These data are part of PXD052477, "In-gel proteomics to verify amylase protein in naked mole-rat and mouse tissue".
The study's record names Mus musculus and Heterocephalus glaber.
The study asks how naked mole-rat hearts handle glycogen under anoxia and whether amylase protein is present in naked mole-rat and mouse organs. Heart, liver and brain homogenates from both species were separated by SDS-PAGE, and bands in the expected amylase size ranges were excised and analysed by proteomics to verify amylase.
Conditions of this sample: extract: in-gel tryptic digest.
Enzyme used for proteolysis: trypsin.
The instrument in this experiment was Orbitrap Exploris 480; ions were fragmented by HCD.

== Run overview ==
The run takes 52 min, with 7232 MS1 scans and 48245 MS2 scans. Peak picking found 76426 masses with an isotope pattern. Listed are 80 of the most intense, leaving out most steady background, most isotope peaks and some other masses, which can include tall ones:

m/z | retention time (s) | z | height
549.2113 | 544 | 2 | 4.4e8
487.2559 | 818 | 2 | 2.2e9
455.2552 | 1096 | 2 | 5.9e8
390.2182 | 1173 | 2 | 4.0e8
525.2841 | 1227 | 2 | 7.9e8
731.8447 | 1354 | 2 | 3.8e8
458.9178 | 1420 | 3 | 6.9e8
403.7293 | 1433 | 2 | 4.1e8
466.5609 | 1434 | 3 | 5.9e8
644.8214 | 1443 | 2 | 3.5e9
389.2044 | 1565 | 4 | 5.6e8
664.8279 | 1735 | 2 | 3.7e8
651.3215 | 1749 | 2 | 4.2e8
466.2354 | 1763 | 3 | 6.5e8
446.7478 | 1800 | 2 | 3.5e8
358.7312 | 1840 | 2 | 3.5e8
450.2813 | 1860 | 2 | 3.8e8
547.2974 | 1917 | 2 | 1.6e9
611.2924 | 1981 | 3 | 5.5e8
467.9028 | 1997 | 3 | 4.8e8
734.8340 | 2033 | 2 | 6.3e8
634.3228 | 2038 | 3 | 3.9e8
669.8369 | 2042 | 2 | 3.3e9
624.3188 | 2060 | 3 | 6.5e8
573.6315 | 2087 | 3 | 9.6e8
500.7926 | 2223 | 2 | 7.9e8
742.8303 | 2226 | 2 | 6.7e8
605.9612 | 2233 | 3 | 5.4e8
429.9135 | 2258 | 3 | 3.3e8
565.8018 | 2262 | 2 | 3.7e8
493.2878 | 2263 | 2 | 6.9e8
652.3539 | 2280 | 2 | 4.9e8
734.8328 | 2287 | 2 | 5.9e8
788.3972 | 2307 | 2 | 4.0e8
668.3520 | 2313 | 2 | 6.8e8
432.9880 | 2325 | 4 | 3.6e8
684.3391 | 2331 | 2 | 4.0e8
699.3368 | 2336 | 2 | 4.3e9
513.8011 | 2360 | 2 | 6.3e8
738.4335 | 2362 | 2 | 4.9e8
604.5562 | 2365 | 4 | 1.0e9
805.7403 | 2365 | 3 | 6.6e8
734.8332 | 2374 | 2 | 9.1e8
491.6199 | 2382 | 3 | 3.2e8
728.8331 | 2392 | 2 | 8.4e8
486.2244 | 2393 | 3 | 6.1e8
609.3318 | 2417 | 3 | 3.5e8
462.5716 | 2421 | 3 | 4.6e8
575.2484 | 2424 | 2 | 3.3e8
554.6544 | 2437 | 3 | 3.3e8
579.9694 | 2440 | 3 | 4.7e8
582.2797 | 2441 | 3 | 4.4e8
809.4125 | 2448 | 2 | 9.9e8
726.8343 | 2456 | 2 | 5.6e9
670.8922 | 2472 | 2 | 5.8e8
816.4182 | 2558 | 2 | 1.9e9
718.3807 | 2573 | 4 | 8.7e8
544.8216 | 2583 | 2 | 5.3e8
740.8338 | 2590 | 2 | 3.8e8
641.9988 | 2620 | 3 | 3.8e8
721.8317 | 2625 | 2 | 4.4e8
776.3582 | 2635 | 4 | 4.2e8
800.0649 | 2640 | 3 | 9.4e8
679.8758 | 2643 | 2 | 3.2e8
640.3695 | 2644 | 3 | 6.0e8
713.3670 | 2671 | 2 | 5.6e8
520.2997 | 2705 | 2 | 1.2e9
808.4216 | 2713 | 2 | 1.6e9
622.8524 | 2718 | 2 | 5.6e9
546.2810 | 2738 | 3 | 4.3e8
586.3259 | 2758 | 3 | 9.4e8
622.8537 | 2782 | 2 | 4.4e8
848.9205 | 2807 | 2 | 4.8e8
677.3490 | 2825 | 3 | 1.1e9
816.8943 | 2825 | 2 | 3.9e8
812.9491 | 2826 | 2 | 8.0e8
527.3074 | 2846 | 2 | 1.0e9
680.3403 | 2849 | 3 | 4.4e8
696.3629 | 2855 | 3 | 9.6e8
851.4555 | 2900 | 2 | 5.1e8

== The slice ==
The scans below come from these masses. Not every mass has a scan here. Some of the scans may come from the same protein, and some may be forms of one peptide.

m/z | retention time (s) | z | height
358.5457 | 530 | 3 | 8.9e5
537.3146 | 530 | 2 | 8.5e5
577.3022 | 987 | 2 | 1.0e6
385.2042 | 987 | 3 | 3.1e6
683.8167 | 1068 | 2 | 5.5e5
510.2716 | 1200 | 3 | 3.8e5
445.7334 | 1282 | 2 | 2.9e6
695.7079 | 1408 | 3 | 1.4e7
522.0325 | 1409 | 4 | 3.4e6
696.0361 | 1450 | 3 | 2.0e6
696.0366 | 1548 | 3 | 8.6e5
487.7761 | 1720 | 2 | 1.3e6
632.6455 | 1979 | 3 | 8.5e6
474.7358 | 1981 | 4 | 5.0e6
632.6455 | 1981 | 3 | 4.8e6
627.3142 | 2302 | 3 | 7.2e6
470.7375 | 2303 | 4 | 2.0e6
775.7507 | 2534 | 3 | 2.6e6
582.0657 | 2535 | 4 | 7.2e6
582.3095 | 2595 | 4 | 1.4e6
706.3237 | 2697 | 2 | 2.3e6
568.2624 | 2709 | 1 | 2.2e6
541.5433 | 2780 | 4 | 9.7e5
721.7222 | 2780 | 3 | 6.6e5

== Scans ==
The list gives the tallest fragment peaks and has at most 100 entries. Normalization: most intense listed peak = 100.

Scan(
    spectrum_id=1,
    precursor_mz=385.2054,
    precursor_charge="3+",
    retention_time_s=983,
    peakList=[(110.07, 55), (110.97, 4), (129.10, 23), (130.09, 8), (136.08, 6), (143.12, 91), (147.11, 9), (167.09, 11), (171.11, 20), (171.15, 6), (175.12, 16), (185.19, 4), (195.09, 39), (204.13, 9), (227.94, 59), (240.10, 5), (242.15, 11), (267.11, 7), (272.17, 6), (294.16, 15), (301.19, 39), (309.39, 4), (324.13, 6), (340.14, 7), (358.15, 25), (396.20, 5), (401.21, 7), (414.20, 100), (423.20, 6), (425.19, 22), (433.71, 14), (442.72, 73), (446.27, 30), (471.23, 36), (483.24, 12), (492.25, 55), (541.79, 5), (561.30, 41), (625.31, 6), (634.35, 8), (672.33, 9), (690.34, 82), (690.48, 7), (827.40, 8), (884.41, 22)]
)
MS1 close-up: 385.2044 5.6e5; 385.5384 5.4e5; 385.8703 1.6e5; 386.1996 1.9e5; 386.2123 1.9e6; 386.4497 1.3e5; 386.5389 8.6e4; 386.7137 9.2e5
ID: AVVGHEDGTIR
Estimated probability: 99%
Protein: Angio-associated migratory cell protein (Aamp, G5AZJ3, Heterocephalus glaber)
Identified fragments: 414.20 is y7^2, 143.12 is a2, 690.34 is y6, 442.72 is y8^2, 110.07 is imm(H), 492.25 is y9^2, 561.30 is y5, 195.09 is int. GH, 446.27 is y4, 884.41 is y8, 171.11 is b2, 175.12 is y1, 294.16 is int. VGH, 433.71 is b9^2, 483.24 is y9-H2O^2, 167.09 is int. GH-CO, 672.33 is y6-H2O, 827.40 is y7, 267.11 is int. HE, 423.20 is int. VGHE, 324.13 is int. GHE, 541.79 is y10^2

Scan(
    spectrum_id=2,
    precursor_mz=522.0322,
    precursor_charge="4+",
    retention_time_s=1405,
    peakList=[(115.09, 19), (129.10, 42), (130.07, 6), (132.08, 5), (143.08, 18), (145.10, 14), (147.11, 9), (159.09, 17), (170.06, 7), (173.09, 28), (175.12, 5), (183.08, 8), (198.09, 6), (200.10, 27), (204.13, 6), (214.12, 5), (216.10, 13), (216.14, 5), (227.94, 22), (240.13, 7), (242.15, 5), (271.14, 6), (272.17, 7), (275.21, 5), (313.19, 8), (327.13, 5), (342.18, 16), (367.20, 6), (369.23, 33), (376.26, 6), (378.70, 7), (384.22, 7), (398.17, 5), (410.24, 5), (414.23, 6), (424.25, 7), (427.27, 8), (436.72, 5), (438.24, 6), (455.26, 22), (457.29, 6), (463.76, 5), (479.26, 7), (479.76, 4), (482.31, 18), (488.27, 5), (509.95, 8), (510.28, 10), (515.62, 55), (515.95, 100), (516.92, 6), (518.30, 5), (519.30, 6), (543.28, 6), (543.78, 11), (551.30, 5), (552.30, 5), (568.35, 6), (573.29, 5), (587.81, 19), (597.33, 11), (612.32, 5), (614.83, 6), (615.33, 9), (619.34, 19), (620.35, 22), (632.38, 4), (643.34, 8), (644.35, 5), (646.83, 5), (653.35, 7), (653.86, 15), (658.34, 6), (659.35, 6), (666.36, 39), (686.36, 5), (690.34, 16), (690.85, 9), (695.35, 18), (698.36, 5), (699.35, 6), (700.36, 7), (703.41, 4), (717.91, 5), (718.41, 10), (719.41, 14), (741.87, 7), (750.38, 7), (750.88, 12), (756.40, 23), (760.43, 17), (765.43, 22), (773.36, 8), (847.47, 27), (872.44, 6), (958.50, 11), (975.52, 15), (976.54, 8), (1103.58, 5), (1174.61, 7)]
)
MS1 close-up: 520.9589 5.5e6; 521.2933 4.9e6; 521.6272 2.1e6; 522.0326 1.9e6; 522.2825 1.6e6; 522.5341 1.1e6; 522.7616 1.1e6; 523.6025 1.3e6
ID: AAAQLLQSQAQQSGAQQTKK
Estimated probability: 99%
Protein: Septin-11 (Septin11, Q8C1B7, Mus musculus)
Identified fragments: 129.10 is y1-H2O, 847.47 is y8, 455.26 is b5, 765.43 is b8-H2O, 587.81 is y11^2, 115.09 is a2, 143.08 is b2, 695.35 is y13^2, 760.43 is y7, 342.18 is b4, 975.52 is y9, 216.10 is int. SGA, 750.88 is y14-NH3^2, 958.50 is y9-NH3, 543.78 is y10-NH3^2, 147.11 is y1, 427.27 is a5, 313.19 is int. AQL, 1174.61 is y11, 479.26 is y9-H2O^2, 384.22 is int. AAQL, 750.38 is y14-H2O^2, 568.35 is b6, 438.24 is b5-NH3, 271.14 is int. AAQ, 198.09 is int. SGA-H2O, 376.26 is y3, 488.27 is y9^2, 214.12 is b3, 1103.58 is y10, 275.21 is y2, 479.76 is y9-NH3^2, 703.41 is y6, 632.38 is y5

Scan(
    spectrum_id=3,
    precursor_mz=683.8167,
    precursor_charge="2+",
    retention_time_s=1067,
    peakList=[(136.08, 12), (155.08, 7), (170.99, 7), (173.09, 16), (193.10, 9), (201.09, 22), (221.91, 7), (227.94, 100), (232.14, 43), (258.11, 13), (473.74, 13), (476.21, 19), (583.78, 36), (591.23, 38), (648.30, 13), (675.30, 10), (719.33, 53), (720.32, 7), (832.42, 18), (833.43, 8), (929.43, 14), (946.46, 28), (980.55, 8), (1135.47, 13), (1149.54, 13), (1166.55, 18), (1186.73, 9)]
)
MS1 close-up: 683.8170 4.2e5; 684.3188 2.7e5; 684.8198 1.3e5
ID: AEGYNLKDEDGR
Estimated probability: 99%
Protein: Serine/threonine-protein phosphatase 2A 55 kDa regulatory subunit B delta isoform (Ppp2r2d, Q925E7, Mus musculus)
Identified fragments: 719.33 is y6, 232.14 is y2, 591.23 is y5, 583.78 is y10^2, 946.46 is y8, 201.09 is b2, 476.21 is y4, 832.42 is y7, 1166.55 is y10, 173.09 is a2, 929.43 is y8-NH3, 1135.47 is b10, 258.11 is b3, 648.30 is b6, 473.74 is y8^2, 136.08 is imm(Y), 675.30 is prec-NH3^2

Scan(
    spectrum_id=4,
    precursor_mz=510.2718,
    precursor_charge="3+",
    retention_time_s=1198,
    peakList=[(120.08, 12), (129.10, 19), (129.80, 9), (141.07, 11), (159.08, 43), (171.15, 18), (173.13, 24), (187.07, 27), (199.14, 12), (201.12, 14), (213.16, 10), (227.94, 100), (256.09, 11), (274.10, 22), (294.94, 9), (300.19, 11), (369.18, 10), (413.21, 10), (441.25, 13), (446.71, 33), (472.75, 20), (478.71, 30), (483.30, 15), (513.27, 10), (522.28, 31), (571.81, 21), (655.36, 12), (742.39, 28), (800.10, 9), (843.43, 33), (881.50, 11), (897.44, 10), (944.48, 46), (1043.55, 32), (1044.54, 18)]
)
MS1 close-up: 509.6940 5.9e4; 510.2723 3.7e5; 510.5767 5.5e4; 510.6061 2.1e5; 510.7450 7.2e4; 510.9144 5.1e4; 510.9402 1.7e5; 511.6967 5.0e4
ID: DASLVVTTSGDHKAK
Estimated probability: 99%
Protein: Angio-associated migratory cell protein (Aamp, G5AZJ3, Heterocephalus glaber)
Identified fragments: 944.48 is y9, 159.08 is a2, 843.43 is y8, 1043.55 is y10, 522.28 is y10^2, 742.39 is y7, 187.07 is b2, 274.10 is b3, 571.81 is y11^2, 472.75 is y9^2, 129.10 is y1-H2O, 171.15 is int. VV-CO, 483.30 is y4, 201.12 is y2-NH3, 199.14 is int. VV, 256.09 is b3-H2O, 300.19 is int. SLV, 413.21 is y8-H2O^2, 213.16 is int. LV, 513.27 is y10-H2O^2, 369.18 is b4-H2O

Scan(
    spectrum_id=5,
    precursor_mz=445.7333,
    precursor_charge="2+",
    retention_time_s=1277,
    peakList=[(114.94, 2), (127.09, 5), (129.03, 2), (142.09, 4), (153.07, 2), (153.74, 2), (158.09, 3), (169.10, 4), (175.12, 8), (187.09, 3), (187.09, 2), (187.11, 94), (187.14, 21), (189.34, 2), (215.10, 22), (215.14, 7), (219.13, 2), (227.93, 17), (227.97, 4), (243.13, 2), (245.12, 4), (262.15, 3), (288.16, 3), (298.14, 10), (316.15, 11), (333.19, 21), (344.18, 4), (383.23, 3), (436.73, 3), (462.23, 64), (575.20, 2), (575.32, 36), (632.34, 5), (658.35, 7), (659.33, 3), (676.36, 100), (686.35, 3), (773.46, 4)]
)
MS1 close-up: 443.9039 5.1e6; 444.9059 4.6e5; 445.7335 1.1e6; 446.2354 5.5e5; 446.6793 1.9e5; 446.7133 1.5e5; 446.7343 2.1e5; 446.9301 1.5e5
ID: DVTLEASR
Estimated probability: 99%
Protein: Serine/threonine-protein phosphatase 2A 55 kDa regulatory subunit B delta isoform (Ppp2r2d, Q925E7, Mus musculus) (or a close relative)
Identified fragments: 676.36 is y6, 187.11 is a2, 462.23 is y4, 575.32 is y5, 215.10 is b2, 187.14 is int. TL-CO, 333.19 is y3, 316.15 is b3, 298.14 is b3-H2O, 175.12 is y1, 215.14 is int. TL, 658.35 is y6-H2O, 344.18 is int. TLE, 245.12 is y2-NH3, 436.73 is prec-H2O^2, 262.15 is y2, 288.16 is y5^2, 659.33 is y6-NH3, 158.09 is y1-NH3, 243.13 is int. LE

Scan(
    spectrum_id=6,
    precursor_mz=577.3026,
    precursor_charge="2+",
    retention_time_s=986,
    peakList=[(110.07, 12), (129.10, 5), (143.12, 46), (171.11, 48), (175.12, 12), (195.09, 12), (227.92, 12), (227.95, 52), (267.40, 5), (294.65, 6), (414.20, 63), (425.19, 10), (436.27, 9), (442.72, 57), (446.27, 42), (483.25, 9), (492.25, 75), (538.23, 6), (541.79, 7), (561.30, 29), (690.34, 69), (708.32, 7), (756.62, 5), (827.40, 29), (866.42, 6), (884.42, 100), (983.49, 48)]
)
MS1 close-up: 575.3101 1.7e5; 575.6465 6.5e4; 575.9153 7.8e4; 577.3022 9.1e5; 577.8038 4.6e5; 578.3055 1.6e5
Same neutral mass as scan 1, at another charge and at about the same time. The peaks in common include that scan's y5, y6, y7, y7^2, y8, y8^2, y9^2 and y10^2.
ID: AVVGHEDGTIR
Estimated probability: 99%
Protein: Angio-associated migratory cell protein (Aamp, G5AZJ3, Heterocephalus glaber)
Identified fragments: 884.42 is y8, 492.25 is y9^2, 690.34 is y6, 414.20 is y7^2, 442.72 is y8^2, 983.49 is y9, 171.11 is b2, 143.12 is a2, 446.27 is y4, 561.30 is y5, 827.40 is y7, 195.09 is int. GH, 110.07 is imm(H), 175.12 is y1, 483.25 is y9-H2O^2, 708.32 is b7, 541.79 is y10^2, 866.42 is y8-H2O

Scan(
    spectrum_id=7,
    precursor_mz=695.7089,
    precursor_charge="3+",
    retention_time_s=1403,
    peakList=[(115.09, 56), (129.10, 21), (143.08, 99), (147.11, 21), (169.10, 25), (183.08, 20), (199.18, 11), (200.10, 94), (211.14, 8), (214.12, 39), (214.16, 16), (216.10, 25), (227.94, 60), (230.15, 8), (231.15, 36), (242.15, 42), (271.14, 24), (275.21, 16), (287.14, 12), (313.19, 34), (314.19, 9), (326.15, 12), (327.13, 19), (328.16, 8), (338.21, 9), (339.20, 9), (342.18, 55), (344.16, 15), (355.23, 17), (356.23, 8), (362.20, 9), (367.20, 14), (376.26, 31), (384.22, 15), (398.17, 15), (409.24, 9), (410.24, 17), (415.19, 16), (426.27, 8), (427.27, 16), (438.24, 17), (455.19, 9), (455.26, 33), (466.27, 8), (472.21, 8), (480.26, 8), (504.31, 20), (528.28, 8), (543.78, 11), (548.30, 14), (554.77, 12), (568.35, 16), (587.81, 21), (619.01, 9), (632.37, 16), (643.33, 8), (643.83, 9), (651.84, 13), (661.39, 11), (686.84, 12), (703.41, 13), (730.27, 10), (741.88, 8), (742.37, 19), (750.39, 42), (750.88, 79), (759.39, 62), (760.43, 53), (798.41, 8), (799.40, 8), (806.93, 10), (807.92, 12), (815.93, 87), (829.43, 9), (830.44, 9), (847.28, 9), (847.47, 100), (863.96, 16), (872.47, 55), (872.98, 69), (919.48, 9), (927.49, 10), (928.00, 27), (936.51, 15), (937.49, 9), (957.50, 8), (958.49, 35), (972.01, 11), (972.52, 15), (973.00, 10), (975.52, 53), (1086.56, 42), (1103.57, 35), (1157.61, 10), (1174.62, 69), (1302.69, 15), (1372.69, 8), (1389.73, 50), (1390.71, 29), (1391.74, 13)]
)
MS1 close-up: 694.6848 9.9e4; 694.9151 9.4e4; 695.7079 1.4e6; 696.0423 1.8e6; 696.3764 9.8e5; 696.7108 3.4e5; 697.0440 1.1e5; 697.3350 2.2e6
Same neutral mass as scan 2, at another charge and at about the same time. The peaks in common include scan 2's y5, y6, y7, y8, y9, y10, y11 and y11^2.
ID: AAAQLLQSQAQQSGAQQTKK
Estimated probability: 99%
Protein: Septin-11 (Septin11, Q8C1B7, Mus musculus)
Identified fragments: 847.47 is y8, 143.08 is b2, 200.10 is int. AQ, 815.93 is y15^2, 750.88 is y14-NH3^2, 872.98 is y16^2 isotope, 1174.62 is y11, 759.39 is y14^2, 115.09 is a2, 872.47 is y16^2, 342.18 is b4, 975.52 is y9, 760.43 is y7, 1389.73 is y13, 750.39 is y14-H2O^2, 242.15 is int. QL, 1086.56 is y10-NH3, 214.12 is b3, 958.49 is y9-NH3, 1103.57 is y10, 313.19 is int. AQL, 455.26 is b5, 376.26 is y3, 928.00 is y17-NH3^2, 216.10 is int. QS, 271.14 is int. AAQ, 129.10 is y1-H2O, 147.11 is y1, 587.81 is y11^2, 504.31 is y4, 355.23 is int. QLL, 438.24 is b5-NH3, 275.21 is y2, 863.96 is y16-NH3^2, 214.16 is int. QL-CO, 415.19 is int. QSQA, 568.35 is b6, 632.37 is y5, 427.27 is a5, 1302.69 is y12, 344.16 is int. QSQ, 972.52 is y18^2 isotope, 384.22 is int. AAQL, 936.51 is y17^2, 703.41 is y6, 651.84 is y12^2, 287.14 is int. SQA, 686.84 is y13-NH3^2, 326.15 is int. QSQ-H2O, 972.01 is y18^2, 543.78 is y10-NH3^2, 806.93 is y15-H2O^2, 927.49 is y17-H2O^2, 830.44 is y8-NH3, 643.33 is y12-NH3^2, 230.15 is int. TK, 1372.69 is y13-NH3, 957.50 is y9-H2O, 328.16 is int. QAQ

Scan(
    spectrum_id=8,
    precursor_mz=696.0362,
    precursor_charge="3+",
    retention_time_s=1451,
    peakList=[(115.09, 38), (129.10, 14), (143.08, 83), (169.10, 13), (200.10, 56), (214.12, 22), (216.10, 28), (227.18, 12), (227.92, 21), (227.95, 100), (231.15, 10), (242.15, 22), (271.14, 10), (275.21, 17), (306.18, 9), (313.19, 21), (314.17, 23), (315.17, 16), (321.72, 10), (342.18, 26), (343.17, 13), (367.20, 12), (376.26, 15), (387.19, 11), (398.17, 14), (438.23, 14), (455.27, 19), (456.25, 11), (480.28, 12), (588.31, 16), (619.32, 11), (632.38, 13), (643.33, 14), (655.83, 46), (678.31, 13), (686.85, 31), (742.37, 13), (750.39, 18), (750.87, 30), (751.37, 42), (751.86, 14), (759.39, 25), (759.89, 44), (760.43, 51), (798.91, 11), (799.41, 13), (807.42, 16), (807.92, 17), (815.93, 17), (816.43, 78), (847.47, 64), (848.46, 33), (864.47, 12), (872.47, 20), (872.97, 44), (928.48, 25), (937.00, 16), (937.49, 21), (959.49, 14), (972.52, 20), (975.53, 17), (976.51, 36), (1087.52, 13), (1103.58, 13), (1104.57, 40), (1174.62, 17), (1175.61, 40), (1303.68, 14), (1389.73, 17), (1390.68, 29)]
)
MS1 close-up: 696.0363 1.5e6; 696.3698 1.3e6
Relative to scan 7, this peptide measures about 0.98 Da heavier. Shared peaks include scan 7's b3, b4, b5, y2, y3, y5, y7 and y8. Moved by the same mass, divided by the ion's charge: scan 7's y9 to 976.51, y10 to 1104.57, y11 to 1175.61, y11^2 to 588.31, y12 to 1303.68.
ID: AAAQLLQSQAQQ(deam)SGAQQTKK
Estimated probability: 60%
Could also be: AAAQLLQSQAQ(deam)QSGAQQTKK, probability 35%
These differ only in where the modification sits.
Protein: Septin-11 (Septin11, Q8C1B7, Mus musculus)
Identified fragments (best match): 143.08 is b2, 816.43 is y15^2, 847.47 is y8, 200.10 is int. AQ, 760.43 is y7, 759.89 is y14^2, 872.97 is y16^2, 751.37 is y14-NH3^2, 1175.61 is y11, 1104.57 is y10, 115.09 is a2, 976.51 is y9, 686.85 is y13-H2O^2, 750.87 is y14-H2O^2, 216.10 is int. QS, 342.18 is b4, 928.48 is y17-NH3^2, 242.15 is int. QL, 214.12 is b3, 937.49 is y17^2 isotope, 313.19 is int. AQL, 972.52 is y18^2, 455.27 is b5, 807.92 is y15-NH3^2, 275.21 is y2, 588.31 is y11^2, 937.00 is y17^2, 807.42 is y15-H2O^2, 376.26 is y3, 129.10 is y1-H2O, 643.33 is y12-H2O^2, 1303.68 is y12, 959.49 is y9-NH3, 632.38 is y5, 227.18 is int. LL, 271.14 is int. AAQ

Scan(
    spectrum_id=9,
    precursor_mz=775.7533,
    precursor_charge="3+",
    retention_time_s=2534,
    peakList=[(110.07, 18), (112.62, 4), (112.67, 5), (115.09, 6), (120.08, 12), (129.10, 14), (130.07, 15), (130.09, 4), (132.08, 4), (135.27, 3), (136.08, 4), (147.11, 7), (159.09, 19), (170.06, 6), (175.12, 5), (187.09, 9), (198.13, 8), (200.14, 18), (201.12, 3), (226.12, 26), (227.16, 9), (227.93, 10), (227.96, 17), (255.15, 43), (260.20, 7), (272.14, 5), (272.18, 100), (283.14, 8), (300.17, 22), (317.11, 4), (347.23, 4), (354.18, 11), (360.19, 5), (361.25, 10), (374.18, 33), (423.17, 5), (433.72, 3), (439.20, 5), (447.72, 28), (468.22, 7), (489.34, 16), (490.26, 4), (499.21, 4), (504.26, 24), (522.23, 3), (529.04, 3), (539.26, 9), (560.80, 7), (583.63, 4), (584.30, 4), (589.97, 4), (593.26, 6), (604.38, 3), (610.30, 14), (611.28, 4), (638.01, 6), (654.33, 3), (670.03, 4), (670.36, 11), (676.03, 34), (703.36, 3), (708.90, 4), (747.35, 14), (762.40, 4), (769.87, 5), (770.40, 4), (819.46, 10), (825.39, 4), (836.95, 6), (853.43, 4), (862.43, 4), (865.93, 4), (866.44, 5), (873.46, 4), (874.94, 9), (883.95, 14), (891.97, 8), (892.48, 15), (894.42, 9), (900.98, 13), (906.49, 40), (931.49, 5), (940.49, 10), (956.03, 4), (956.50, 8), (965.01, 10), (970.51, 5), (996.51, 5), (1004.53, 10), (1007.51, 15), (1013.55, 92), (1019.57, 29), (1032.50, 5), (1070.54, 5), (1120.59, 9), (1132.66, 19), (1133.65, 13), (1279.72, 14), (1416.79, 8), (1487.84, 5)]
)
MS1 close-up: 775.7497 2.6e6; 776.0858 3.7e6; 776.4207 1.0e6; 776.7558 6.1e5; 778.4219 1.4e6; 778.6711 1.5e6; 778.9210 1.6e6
ID: WLPQQNAAHFLLSTNDKTIK
Estimated probability: 99%
Protein: Serine/threonine-protein phosphatase 2A 55 kDa regulatory subunit B delta isoform (Ppp2r2d, Q925E7, Mus musculus)
Identified fragments: 272.18 is a2, 1013.55 is y18^2, 906.49 is y8, 676.03 is y18^3, 1019.57 is y9, 226.12 is int. PQ, 300.17 is b2, 1132.66 is y10, 159.09 is imm(W), 110.07 is imm(H), 489.34 is y4, 892.48 is y16-NH3^2, 1279.72 is y11, 610.30 is int. PQQNAA, 129.10 is y1-H2O, 900.98 is y16^2, 120.08 is imm(F), 354.18 is int. PQQ, 819.46 is y7, 1004.53 is y18-H2O^2, 965.01 is y17^2, 361.25 is y3, 539.26 is int. PQQNA, 1416.79 is y12, 198.13 is int. PQ-CO, 891.97 is y16-H2O^2, 956.50 is y17-NH3^2, 147.11 is y1, 260.20 is y2, 468.22 is int. PQQN, 836.95 is y15^2, 1487.84 is y13, 708.90 is y12^2, 956.03 is y17-H2O^2, 130.09 is y1-NH3, 201.12 is int. LS

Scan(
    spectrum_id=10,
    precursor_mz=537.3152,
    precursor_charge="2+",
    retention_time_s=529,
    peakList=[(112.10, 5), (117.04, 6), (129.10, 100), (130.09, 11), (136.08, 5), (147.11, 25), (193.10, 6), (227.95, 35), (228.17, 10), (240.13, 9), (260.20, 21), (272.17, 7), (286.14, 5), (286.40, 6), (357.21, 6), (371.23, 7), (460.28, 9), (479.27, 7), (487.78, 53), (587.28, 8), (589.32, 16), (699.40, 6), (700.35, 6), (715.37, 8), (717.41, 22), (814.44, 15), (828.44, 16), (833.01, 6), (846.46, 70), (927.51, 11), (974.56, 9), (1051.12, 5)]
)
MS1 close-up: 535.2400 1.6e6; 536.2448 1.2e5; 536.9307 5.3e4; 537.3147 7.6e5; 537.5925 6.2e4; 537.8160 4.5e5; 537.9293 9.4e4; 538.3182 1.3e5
ID: VKEKEAELK
Estimated probability: 99%
Protein: Septin-11 (Septin11, Q8C1B7, Mus musculus) (or a close relative)
Identified fragments: 129.10 is y1-H2O, 846.46 is y7, 487.78 is y8^2, 147.11 is y1, 717.41 is y6, 260.20 is y2, 828.44 is y7-H2O, 589.32 is y5, 814.44 is b7, 130.09 is y1-NH3, 927.51 is b8, 228.17 is b2, 460.28 is y4, 974.56 is y8, 479.27 is y8-NH3^2, 371.23 is y3-H2O, 699.40 is y6-H2O, 357.21 is b3

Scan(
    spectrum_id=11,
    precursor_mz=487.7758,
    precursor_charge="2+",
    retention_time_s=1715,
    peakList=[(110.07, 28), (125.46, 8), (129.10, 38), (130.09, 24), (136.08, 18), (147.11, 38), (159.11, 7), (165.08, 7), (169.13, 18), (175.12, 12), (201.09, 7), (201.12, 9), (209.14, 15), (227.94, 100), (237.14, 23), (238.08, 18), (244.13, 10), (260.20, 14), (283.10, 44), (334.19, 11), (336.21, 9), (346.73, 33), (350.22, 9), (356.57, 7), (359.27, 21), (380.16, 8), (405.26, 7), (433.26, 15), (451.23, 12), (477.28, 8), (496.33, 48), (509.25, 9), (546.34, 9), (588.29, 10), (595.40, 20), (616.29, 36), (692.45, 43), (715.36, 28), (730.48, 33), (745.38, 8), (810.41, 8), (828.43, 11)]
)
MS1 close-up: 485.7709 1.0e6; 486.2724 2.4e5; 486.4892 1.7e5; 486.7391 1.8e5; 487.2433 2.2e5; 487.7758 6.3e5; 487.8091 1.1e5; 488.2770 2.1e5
ID: (pyro)-QGNPVHVLK
Estimated probability: 99%
Protein: Angio-associated migratory cell protein (Aamp, G5AZJ3, Heterocephalus glaber)
Identified fragments: 496.33 is y4, 283.10 is b3, 692.45 is y6, 147.11 is y1, 129.10 is y1-H2O, 616.29 is b6, 346.73 is y6^2, 110.07 is imm(H), 715.36 is b7, 130.09 is y1-NH3, 237.14 is int. VH, 359.27 is y3, 595.40 is y5, 209.14 is int. VH-CO, 433.26 is int. PVHV, 260.20 is y2, 334.19 is int. PVH, 828.43 is b8, 588.29 is a6, 350.22 is int. HVL, 336.21 is int. VHV, 546.34 is int. PVHVL, 380.16 is b4

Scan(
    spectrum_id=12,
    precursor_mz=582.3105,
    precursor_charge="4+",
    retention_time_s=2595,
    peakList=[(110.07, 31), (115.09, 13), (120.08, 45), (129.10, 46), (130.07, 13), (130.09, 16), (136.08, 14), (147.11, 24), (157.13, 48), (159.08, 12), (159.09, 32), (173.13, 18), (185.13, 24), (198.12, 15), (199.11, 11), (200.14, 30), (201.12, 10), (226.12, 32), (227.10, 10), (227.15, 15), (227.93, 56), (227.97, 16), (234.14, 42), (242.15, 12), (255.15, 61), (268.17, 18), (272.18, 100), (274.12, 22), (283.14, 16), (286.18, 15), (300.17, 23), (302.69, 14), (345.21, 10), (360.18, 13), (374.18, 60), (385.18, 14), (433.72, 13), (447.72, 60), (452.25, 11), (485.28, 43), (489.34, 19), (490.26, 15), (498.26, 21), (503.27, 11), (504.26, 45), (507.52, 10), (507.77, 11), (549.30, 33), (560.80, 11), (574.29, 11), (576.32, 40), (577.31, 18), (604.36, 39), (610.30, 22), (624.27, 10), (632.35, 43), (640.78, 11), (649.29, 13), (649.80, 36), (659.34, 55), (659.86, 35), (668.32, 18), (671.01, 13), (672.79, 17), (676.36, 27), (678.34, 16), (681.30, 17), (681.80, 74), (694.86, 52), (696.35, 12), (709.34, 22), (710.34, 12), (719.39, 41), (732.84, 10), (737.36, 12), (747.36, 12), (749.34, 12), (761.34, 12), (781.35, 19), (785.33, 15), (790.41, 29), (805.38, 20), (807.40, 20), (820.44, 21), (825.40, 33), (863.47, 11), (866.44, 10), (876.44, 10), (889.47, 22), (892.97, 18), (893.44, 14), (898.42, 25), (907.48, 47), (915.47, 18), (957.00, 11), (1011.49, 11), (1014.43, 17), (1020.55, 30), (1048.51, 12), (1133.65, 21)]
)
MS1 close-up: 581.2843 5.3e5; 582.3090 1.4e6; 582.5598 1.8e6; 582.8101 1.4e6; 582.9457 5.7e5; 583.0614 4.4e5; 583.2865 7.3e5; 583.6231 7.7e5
Against scan 9, this peptide measures about 0.97 Da heavier. The peaks in common include that scan's b2, y1 and y4. Shifted by that mass, divided by the ion's charge: that scan's y7 to 820.44, y8 to 907.48, y9 to 1020.55, y10 to 1133.65, y18^3 to 676.36.
ID: WLPQQNAAHFLLSTN(deam)DKTIK
Estimated probability: 90%
Protein: Serine/threonine-protein phosphatase 2A 55 kDa regulatory subunit B delta isoform (Ppp2r2d, Q925E7, Mus musculus)
Identified fragments: 272.18 is a2, 907.48 is y8, 129.10 is y1-H2O, 120.08 is imm(F), 632.35 is y11-NH3^2, 719.39 is y6, 604.36 is y5, 159.09 is imm(W), 110.07 is imm(H), 1020.55 is y9, 676.36 is y18^3, 147.11 is y1, 300.17 is b2, 889.47 is y8-H2O, 610.30 is int. PQQNAA, 820.44 is y7, 1133.65 is y10, 489.34 is y4, 892.97 is y16-NH3^2, 130.09 is y1-NH3, 302.69 is y5^2, 957.00 is y17-NH3^2

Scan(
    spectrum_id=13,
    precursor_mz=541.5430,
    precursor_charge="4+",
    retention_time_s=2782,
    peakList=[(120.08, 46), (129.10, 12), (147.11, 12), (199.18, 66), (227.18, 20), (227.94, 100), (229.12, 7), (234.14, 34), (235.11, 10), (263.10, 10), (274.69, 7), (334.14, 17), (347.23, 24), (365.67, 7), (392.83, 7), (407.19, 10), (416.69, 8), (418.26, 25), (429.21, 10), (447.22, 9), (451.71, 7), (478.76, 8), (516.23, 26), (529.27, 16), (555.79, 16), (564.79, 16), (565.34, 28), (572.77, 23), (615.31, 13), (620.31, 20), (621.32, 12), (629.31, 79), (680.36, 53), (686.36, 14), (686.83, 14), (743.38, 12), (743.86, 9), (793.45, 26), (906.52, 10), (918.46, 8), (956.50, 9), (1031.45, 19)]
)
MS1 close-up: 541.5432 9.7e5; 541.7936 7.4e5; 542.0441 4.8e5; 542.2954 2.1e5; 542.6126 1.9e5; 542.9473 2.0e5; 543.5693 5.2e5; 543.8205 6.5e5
ID: LLTDYRGHTAEILDFALSK
Estimated probability: 99%
Protein: Angio-associated migratory cell protein (Aamp, G5AZJ3, Heterocephalus glaber)
Identified fragments: 629.31 is b11^2, 199.18 is a2, 680.36 is y6, 120.08 is imm(F), 234.14 is y2, 565.34 is y5, 793.45 is y7, 418.26 is y4, 347.23 is y3, 227.18 is b2, 620.31 is b11-H2O^2, 334.14 is int. DFA, 555.79 is b10-H2O^2, 564.79 is b10^2, 529.27 is b9^2, 147.11 is y1, 129.10 is y1-H2O, 235.11 is int. DF-CO, 263.10 is int. DF, 906.52 is y8, 956.50 is b8, 447.22 is int. LDFA, 918.46 is y16^2

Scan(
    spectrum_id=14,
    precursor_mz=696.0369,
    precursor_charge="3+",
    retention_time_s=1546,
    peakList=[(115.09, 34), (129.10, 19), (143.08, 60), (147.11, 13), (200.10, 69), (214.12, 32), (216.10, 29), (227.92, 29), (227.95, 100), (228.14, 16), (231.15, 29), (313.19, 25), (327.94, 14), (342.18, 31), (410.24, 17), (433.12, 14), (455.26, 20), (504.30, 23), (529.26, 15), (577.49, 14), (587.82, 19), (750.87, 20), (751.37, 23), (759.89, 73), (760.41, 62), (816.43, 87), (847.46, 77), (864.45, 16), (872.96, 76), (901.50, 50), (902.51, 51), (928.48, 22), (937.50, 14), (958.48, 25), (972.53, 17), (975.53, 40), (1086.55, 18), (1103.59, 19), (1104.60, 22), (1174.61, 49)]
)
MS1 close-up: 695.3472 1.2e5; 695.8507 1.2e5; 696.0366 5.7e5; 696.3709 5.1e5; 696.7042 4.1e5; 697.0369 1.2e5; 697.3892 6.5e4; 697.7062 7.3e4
Relative to scan 7, the neutral mass is about 0.98 Da heavier. Shared peaks include scan 7's b5, y1, y4, y8, y9, y10, y11 and y11^2. Shifted by that mass, divided by the ion's charge: that scan's y14^2 to 759.89, y15^2 to 816.43, y16^2 to 872.96.
ID: AAAQLLQ(deam)SQAQQSGAQQTKK
Estimated probability: 65%
Could also be: AAAQLLQSQ(deam)AQQSGAQQTKK, probability 35%
These differ only in where the modification sits.
Protein: Septin-11 (Septin11, Q8C1B7, Mus musculus)
Identified fragments (best match): 816.43 is y15^2, 847.46 is y8, 872.96 is y16^2, 759.89 is y14^2, 200.10 is int. AQ, 143.08 is b2, 1174.61 is y11, 975.53 is y9, 115.09 is a2, 214.12 is b3, 342.18 is b4, 216.10 is int. SQ, 313.19 is int. AQL, 958.48 is y9-NH3, 751.37 is y14-NH3^2, 504.30 is y4, 928.48 is y17-NH3^2, 750.87 is y14-H2O^2, 455.26 is b5, 129.10 is y1-H2O, 1103.59 is y10, 587.82 is y11^2, 1086.55 is y10-NH3, 972.53 is y18^2, 864.45 is y16-NH3^2, 147.11 is y1

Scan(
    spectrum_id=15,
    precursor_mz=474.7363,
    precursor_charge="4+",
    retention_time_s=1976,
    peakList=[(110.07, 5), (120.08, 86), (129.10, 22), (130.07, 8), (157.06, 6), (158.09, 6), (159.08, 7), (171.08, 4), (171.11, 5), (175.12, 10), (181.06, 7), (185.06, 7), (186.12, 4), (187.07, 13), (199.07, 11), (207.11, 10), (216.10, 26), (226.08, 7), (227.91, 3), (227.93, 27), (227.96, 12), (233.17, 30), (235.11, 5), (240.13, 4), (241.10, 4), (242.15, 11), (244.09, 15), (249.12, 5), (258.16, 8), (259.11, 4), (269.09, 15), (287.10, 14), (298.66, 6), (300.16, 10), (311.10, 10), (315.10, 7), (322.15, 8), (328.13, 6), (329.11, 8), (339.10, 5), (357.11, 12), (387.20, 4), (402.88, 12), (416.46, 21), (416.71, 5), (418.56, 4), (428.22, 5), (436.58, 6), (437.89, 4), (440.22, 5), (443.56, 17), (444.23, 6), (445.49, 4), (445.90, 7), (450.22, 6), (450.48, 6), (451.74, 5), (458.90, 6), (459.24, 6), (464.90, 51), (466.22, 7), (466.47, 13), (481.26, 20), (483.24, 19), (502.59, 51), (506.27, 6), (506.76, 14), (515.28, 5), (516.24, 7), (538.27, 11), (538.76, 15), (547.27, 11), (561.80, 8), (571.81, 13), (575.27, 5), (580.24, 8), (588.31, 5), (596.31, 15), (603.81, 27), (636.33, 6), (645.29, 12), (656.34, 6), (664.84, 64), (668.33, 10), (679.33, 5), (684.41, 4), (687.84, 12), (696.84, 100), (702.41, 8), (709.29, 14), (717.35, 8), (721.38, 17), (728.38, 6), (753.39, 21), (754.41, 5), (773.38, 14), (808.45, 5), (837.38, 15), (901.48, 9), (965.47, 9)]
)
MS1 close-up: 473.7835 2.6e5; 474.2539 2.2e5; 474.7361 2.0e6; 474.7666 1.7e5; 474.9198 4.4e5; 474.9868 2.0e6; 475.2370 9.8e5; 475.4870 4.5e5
ID: NEFLGELQKKEEEM(ox)R
Estimated probability: 99%
Protein: Septin-11 (Septin11, Q8C1B7, Mus musculus) (or a close relative)
Identified fragments: 696.84 is y11^2, 120.08 is imm(F), 664.84 is y11-CH4SO^2, 502.59 is y12^3, 464.90 is y11^3, 603.81 is y9^2, 216.10 is a2, 753.39 is y12^2, 483.24 is y7^2, 721.38 is y12-CH4SO^2, 244.09 is b2, 538.76 is y8-NH3^2, 837.38 is y6, 709.29 is y5, 773.38 is y6-CH4SO, 571.81 is y9-CH4SO^2, 187.07 is int. GE, 402.88 is y9^3, 645.29 is y5-CH4SO, 687.84 is y11-H2O^2, 538.27 is y8-H2O^2, 242.15 is int. LQ, 547.27 is y8^2, 175.12 is y1, 668.33 is y10^2, 300.16 is int. LGE, 965.47 is y7, 901.48 is y7-CH4SO, 580.24 is y4, 322.15 is y2, 258.16 is y2-CH4SO, 159.08 is int. GE-CO, 516.24 is y4-CH4SO, 226.08 is b2-H2O, 158.09 is y1-NH3, 171.11 is int. LG, 387.20 is y3-CH4SO

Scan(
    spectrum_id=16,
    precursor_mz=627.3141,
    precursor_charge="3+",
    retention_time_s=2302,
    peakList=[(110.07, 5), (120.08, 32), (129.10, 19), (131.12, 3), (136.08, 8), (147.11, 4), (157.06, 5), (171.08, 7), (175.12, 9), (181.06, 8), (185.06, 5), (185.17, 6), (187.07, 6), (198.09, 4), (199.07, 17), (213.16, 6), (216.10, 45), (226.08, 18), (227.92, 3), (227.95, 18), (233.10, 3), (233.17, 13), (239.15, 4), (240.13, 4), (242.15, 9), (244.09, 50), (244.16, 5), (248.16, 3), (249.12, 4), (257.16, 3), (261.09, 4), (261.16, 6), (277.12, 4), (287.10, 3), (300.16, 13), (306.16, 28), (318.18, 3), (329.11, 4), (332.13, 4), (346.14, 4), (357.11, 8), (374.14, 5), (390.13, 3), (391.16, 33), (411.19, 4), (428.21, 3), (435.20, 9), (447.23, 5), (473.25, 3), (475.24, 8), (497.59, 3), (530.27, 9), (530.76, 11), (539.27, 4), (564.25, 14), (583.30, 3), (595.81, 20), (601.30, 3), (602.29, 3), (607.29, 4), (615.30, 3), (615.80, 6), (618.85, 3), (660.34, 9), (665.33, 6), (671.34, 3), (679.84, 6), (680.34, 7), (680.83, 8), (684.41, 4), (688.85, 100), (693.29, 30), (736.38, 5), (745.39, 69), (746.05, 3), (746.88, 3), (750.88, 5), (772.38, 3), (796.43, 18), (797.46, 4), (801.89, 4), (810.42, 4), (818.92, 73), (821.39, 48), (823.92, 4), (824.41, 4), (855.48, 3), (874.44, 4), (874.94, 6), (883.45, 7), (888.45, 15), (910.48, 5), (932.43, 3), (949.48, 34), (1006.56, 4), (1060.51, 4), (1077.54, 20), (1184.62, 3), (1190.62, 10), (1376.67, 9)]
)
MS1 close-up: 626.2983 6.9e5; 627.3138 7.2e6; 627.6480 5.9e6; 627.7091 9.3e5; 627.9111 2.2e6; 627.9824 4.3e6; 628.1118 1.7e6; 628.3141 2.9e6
Against scan 15, this peptide measures about 16.00 Da lighter. The peaks in common include that scan's b2 and y1. Shifted by that mass: scan 15's y2 to 306.16, y4 to 564.25, y5 to 693.29, y6 to 821.39, y7 to 949.48.
ID: NEFLGELQKKEEEMR
Estimated probability: 99%
Protein: Septin-11 (Septin11, Q8C1B7, Mus musculus) (or a close relative)
Identified fragments: 688.85 is y11^2, 818.92 is y13^2, 745.39 is y12^2, 244.09 is b2, 821.39 is y6, 216.10 is a2, 949.48 is y7, 391.16 is b3, 120.08 is imm(F), 693.29 is y5, 306.16 is y2, 595.81 is y9^2, 1077.54 is y8, 226.08 is b2-H2O, 564.25 is y4, 300.16 is int. LGE, 233.17 is int. FL-CO, 530.76 is y8-NH3^2, 1190.62 is y9, 435.20 is y3, 530.27 is y8-H2O^2, 660.34 is y10^2, 242.15 is int. LQ, 175.12 is y1, 680.83 is y11-NH3^2 isotope, 475.24 is y7^2, 883.45 is y14^2, 680.34 is y11-NH3^2, 261.16 is int. FL, 679.84 is y11-H2O^2, 187.07 is int. GE, 874.94 is y14-H2O^2 isotope, 736.38 is y12-H2O^2, 447.23 is int. EFLG, 374.14 is b3-NH3, 810.42 is y13-NH3^2, 874.44 is y14-H2O^2, 249.12 is int. EF-CO, 411.19 is y6^2, 1060.51 is y8-NH3, 261.09 is int. EM, 277.12 is int. EF, 539.27 is y8^2, 428.21 is int. GELQ, 390.13 is int. EEM, 257.16 is int. QK, 318.18 is int. FLG, 233.10 is int. EM-CO

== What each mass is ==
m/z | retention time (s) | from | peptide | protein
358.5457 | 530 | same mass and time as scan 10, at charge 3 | VKEKEAELK | Septin11 (or a close relative)
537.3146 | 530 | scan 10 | VKEKEAELK | Septin11 (or a close relative)
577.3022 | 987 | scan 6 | AVVGHEDGTIR | Aamp
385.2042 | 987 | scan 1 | AVVGHEDGTIR | Aamp
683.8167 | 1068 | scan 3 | AEGYNLKDEDGR | Ppp2r2d
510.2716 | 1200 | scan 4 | DASLVVTTSGDHKAK | Aamp
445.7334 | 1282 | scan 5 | DVTLEASR | Ppp2r2d (or a close relative)
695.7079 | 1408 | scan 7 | AAAQLLQSQAQQSGAQQTKK | Septin11
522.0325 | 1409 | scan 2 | AAAQLLQSQAQQSGAQQTKK | Septin11
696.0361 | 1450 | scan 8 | AAAQLLQSQAQQ(deam)SGAQQTKK (site uncertain) | Septin11
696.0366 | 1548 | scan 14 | AAAQLLQ(deam)SQAQQSGAQQTKK (site uncertain) | Septin11
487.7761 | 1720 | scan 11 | (pyro)-QGNPVHVLK | Aamp
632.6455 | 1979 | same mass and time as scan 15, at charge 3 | NEFLGELQKKEEEM(ox)R | Septin11 (or a close relative)
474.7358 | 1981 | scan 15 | NEFLGELQKKEEEM(ox)R | Septin11 (or a close relative)
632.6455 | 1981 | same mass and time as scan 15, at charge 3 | NEFLGELQKKEEEM(ox)R | Septin11 (or a close relative)
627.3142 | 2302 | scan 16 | NEFLGELQKKEEEMR | Septin11 (or a close relative)
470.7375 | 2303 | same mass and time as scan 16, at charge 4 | NEFLGELQKKEEEMR | Septin11 (or a close relative)
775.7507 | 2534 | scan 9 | WLPQQNAAHFLLSTNDKTIK | Ppp2r2d
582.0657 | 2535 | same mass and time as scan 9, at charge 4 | WLPQQNAAHFLLSTNDKTIK | Ppp2r2d
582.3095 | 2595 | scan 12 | WLPQQNAAHFLLSTN(deam)DKTIK | Ppp2r2d
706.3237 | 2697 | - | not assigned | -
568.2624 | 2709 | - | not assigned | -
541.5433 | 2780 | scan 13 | LLTDYRGHTAEILDFALSK | Aamp
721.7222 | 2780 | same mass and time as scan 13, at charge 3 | LLTDYRGHTAEILDFALSK | Aamp

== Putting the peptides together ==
- Scans 1, 4, 6, 11 and 13: 4 peptides of Angio-associated migratory cell protein (Aamp, G5AZJ3, Heterocephalus glaber). These scans cover residues 232-242, 248-256 and 394-427 of its 436 residues.
- Scans 2, 7, 8, 10, 14, 15 and 16: 3 peptides of Septin-11 (Septin11, Q8C1B7, Mus musculus). These scans cover residues 328-342, 349-357 and 400-419 of its 431 residues. 2 of the peptides could also come from a close relative.
- Scans 3, 5, 9 and 12: 3 peptides of Serine/threonine-protein phosphatase 2A 55 kDa regulatory subunit B delta isoform (Ppp2r2d, Q925E7, Mus musculus). These scans cover residues 107-126, 137-148 and 382-389 of its 453 residues. 1 of the peptides could also come from a close relative.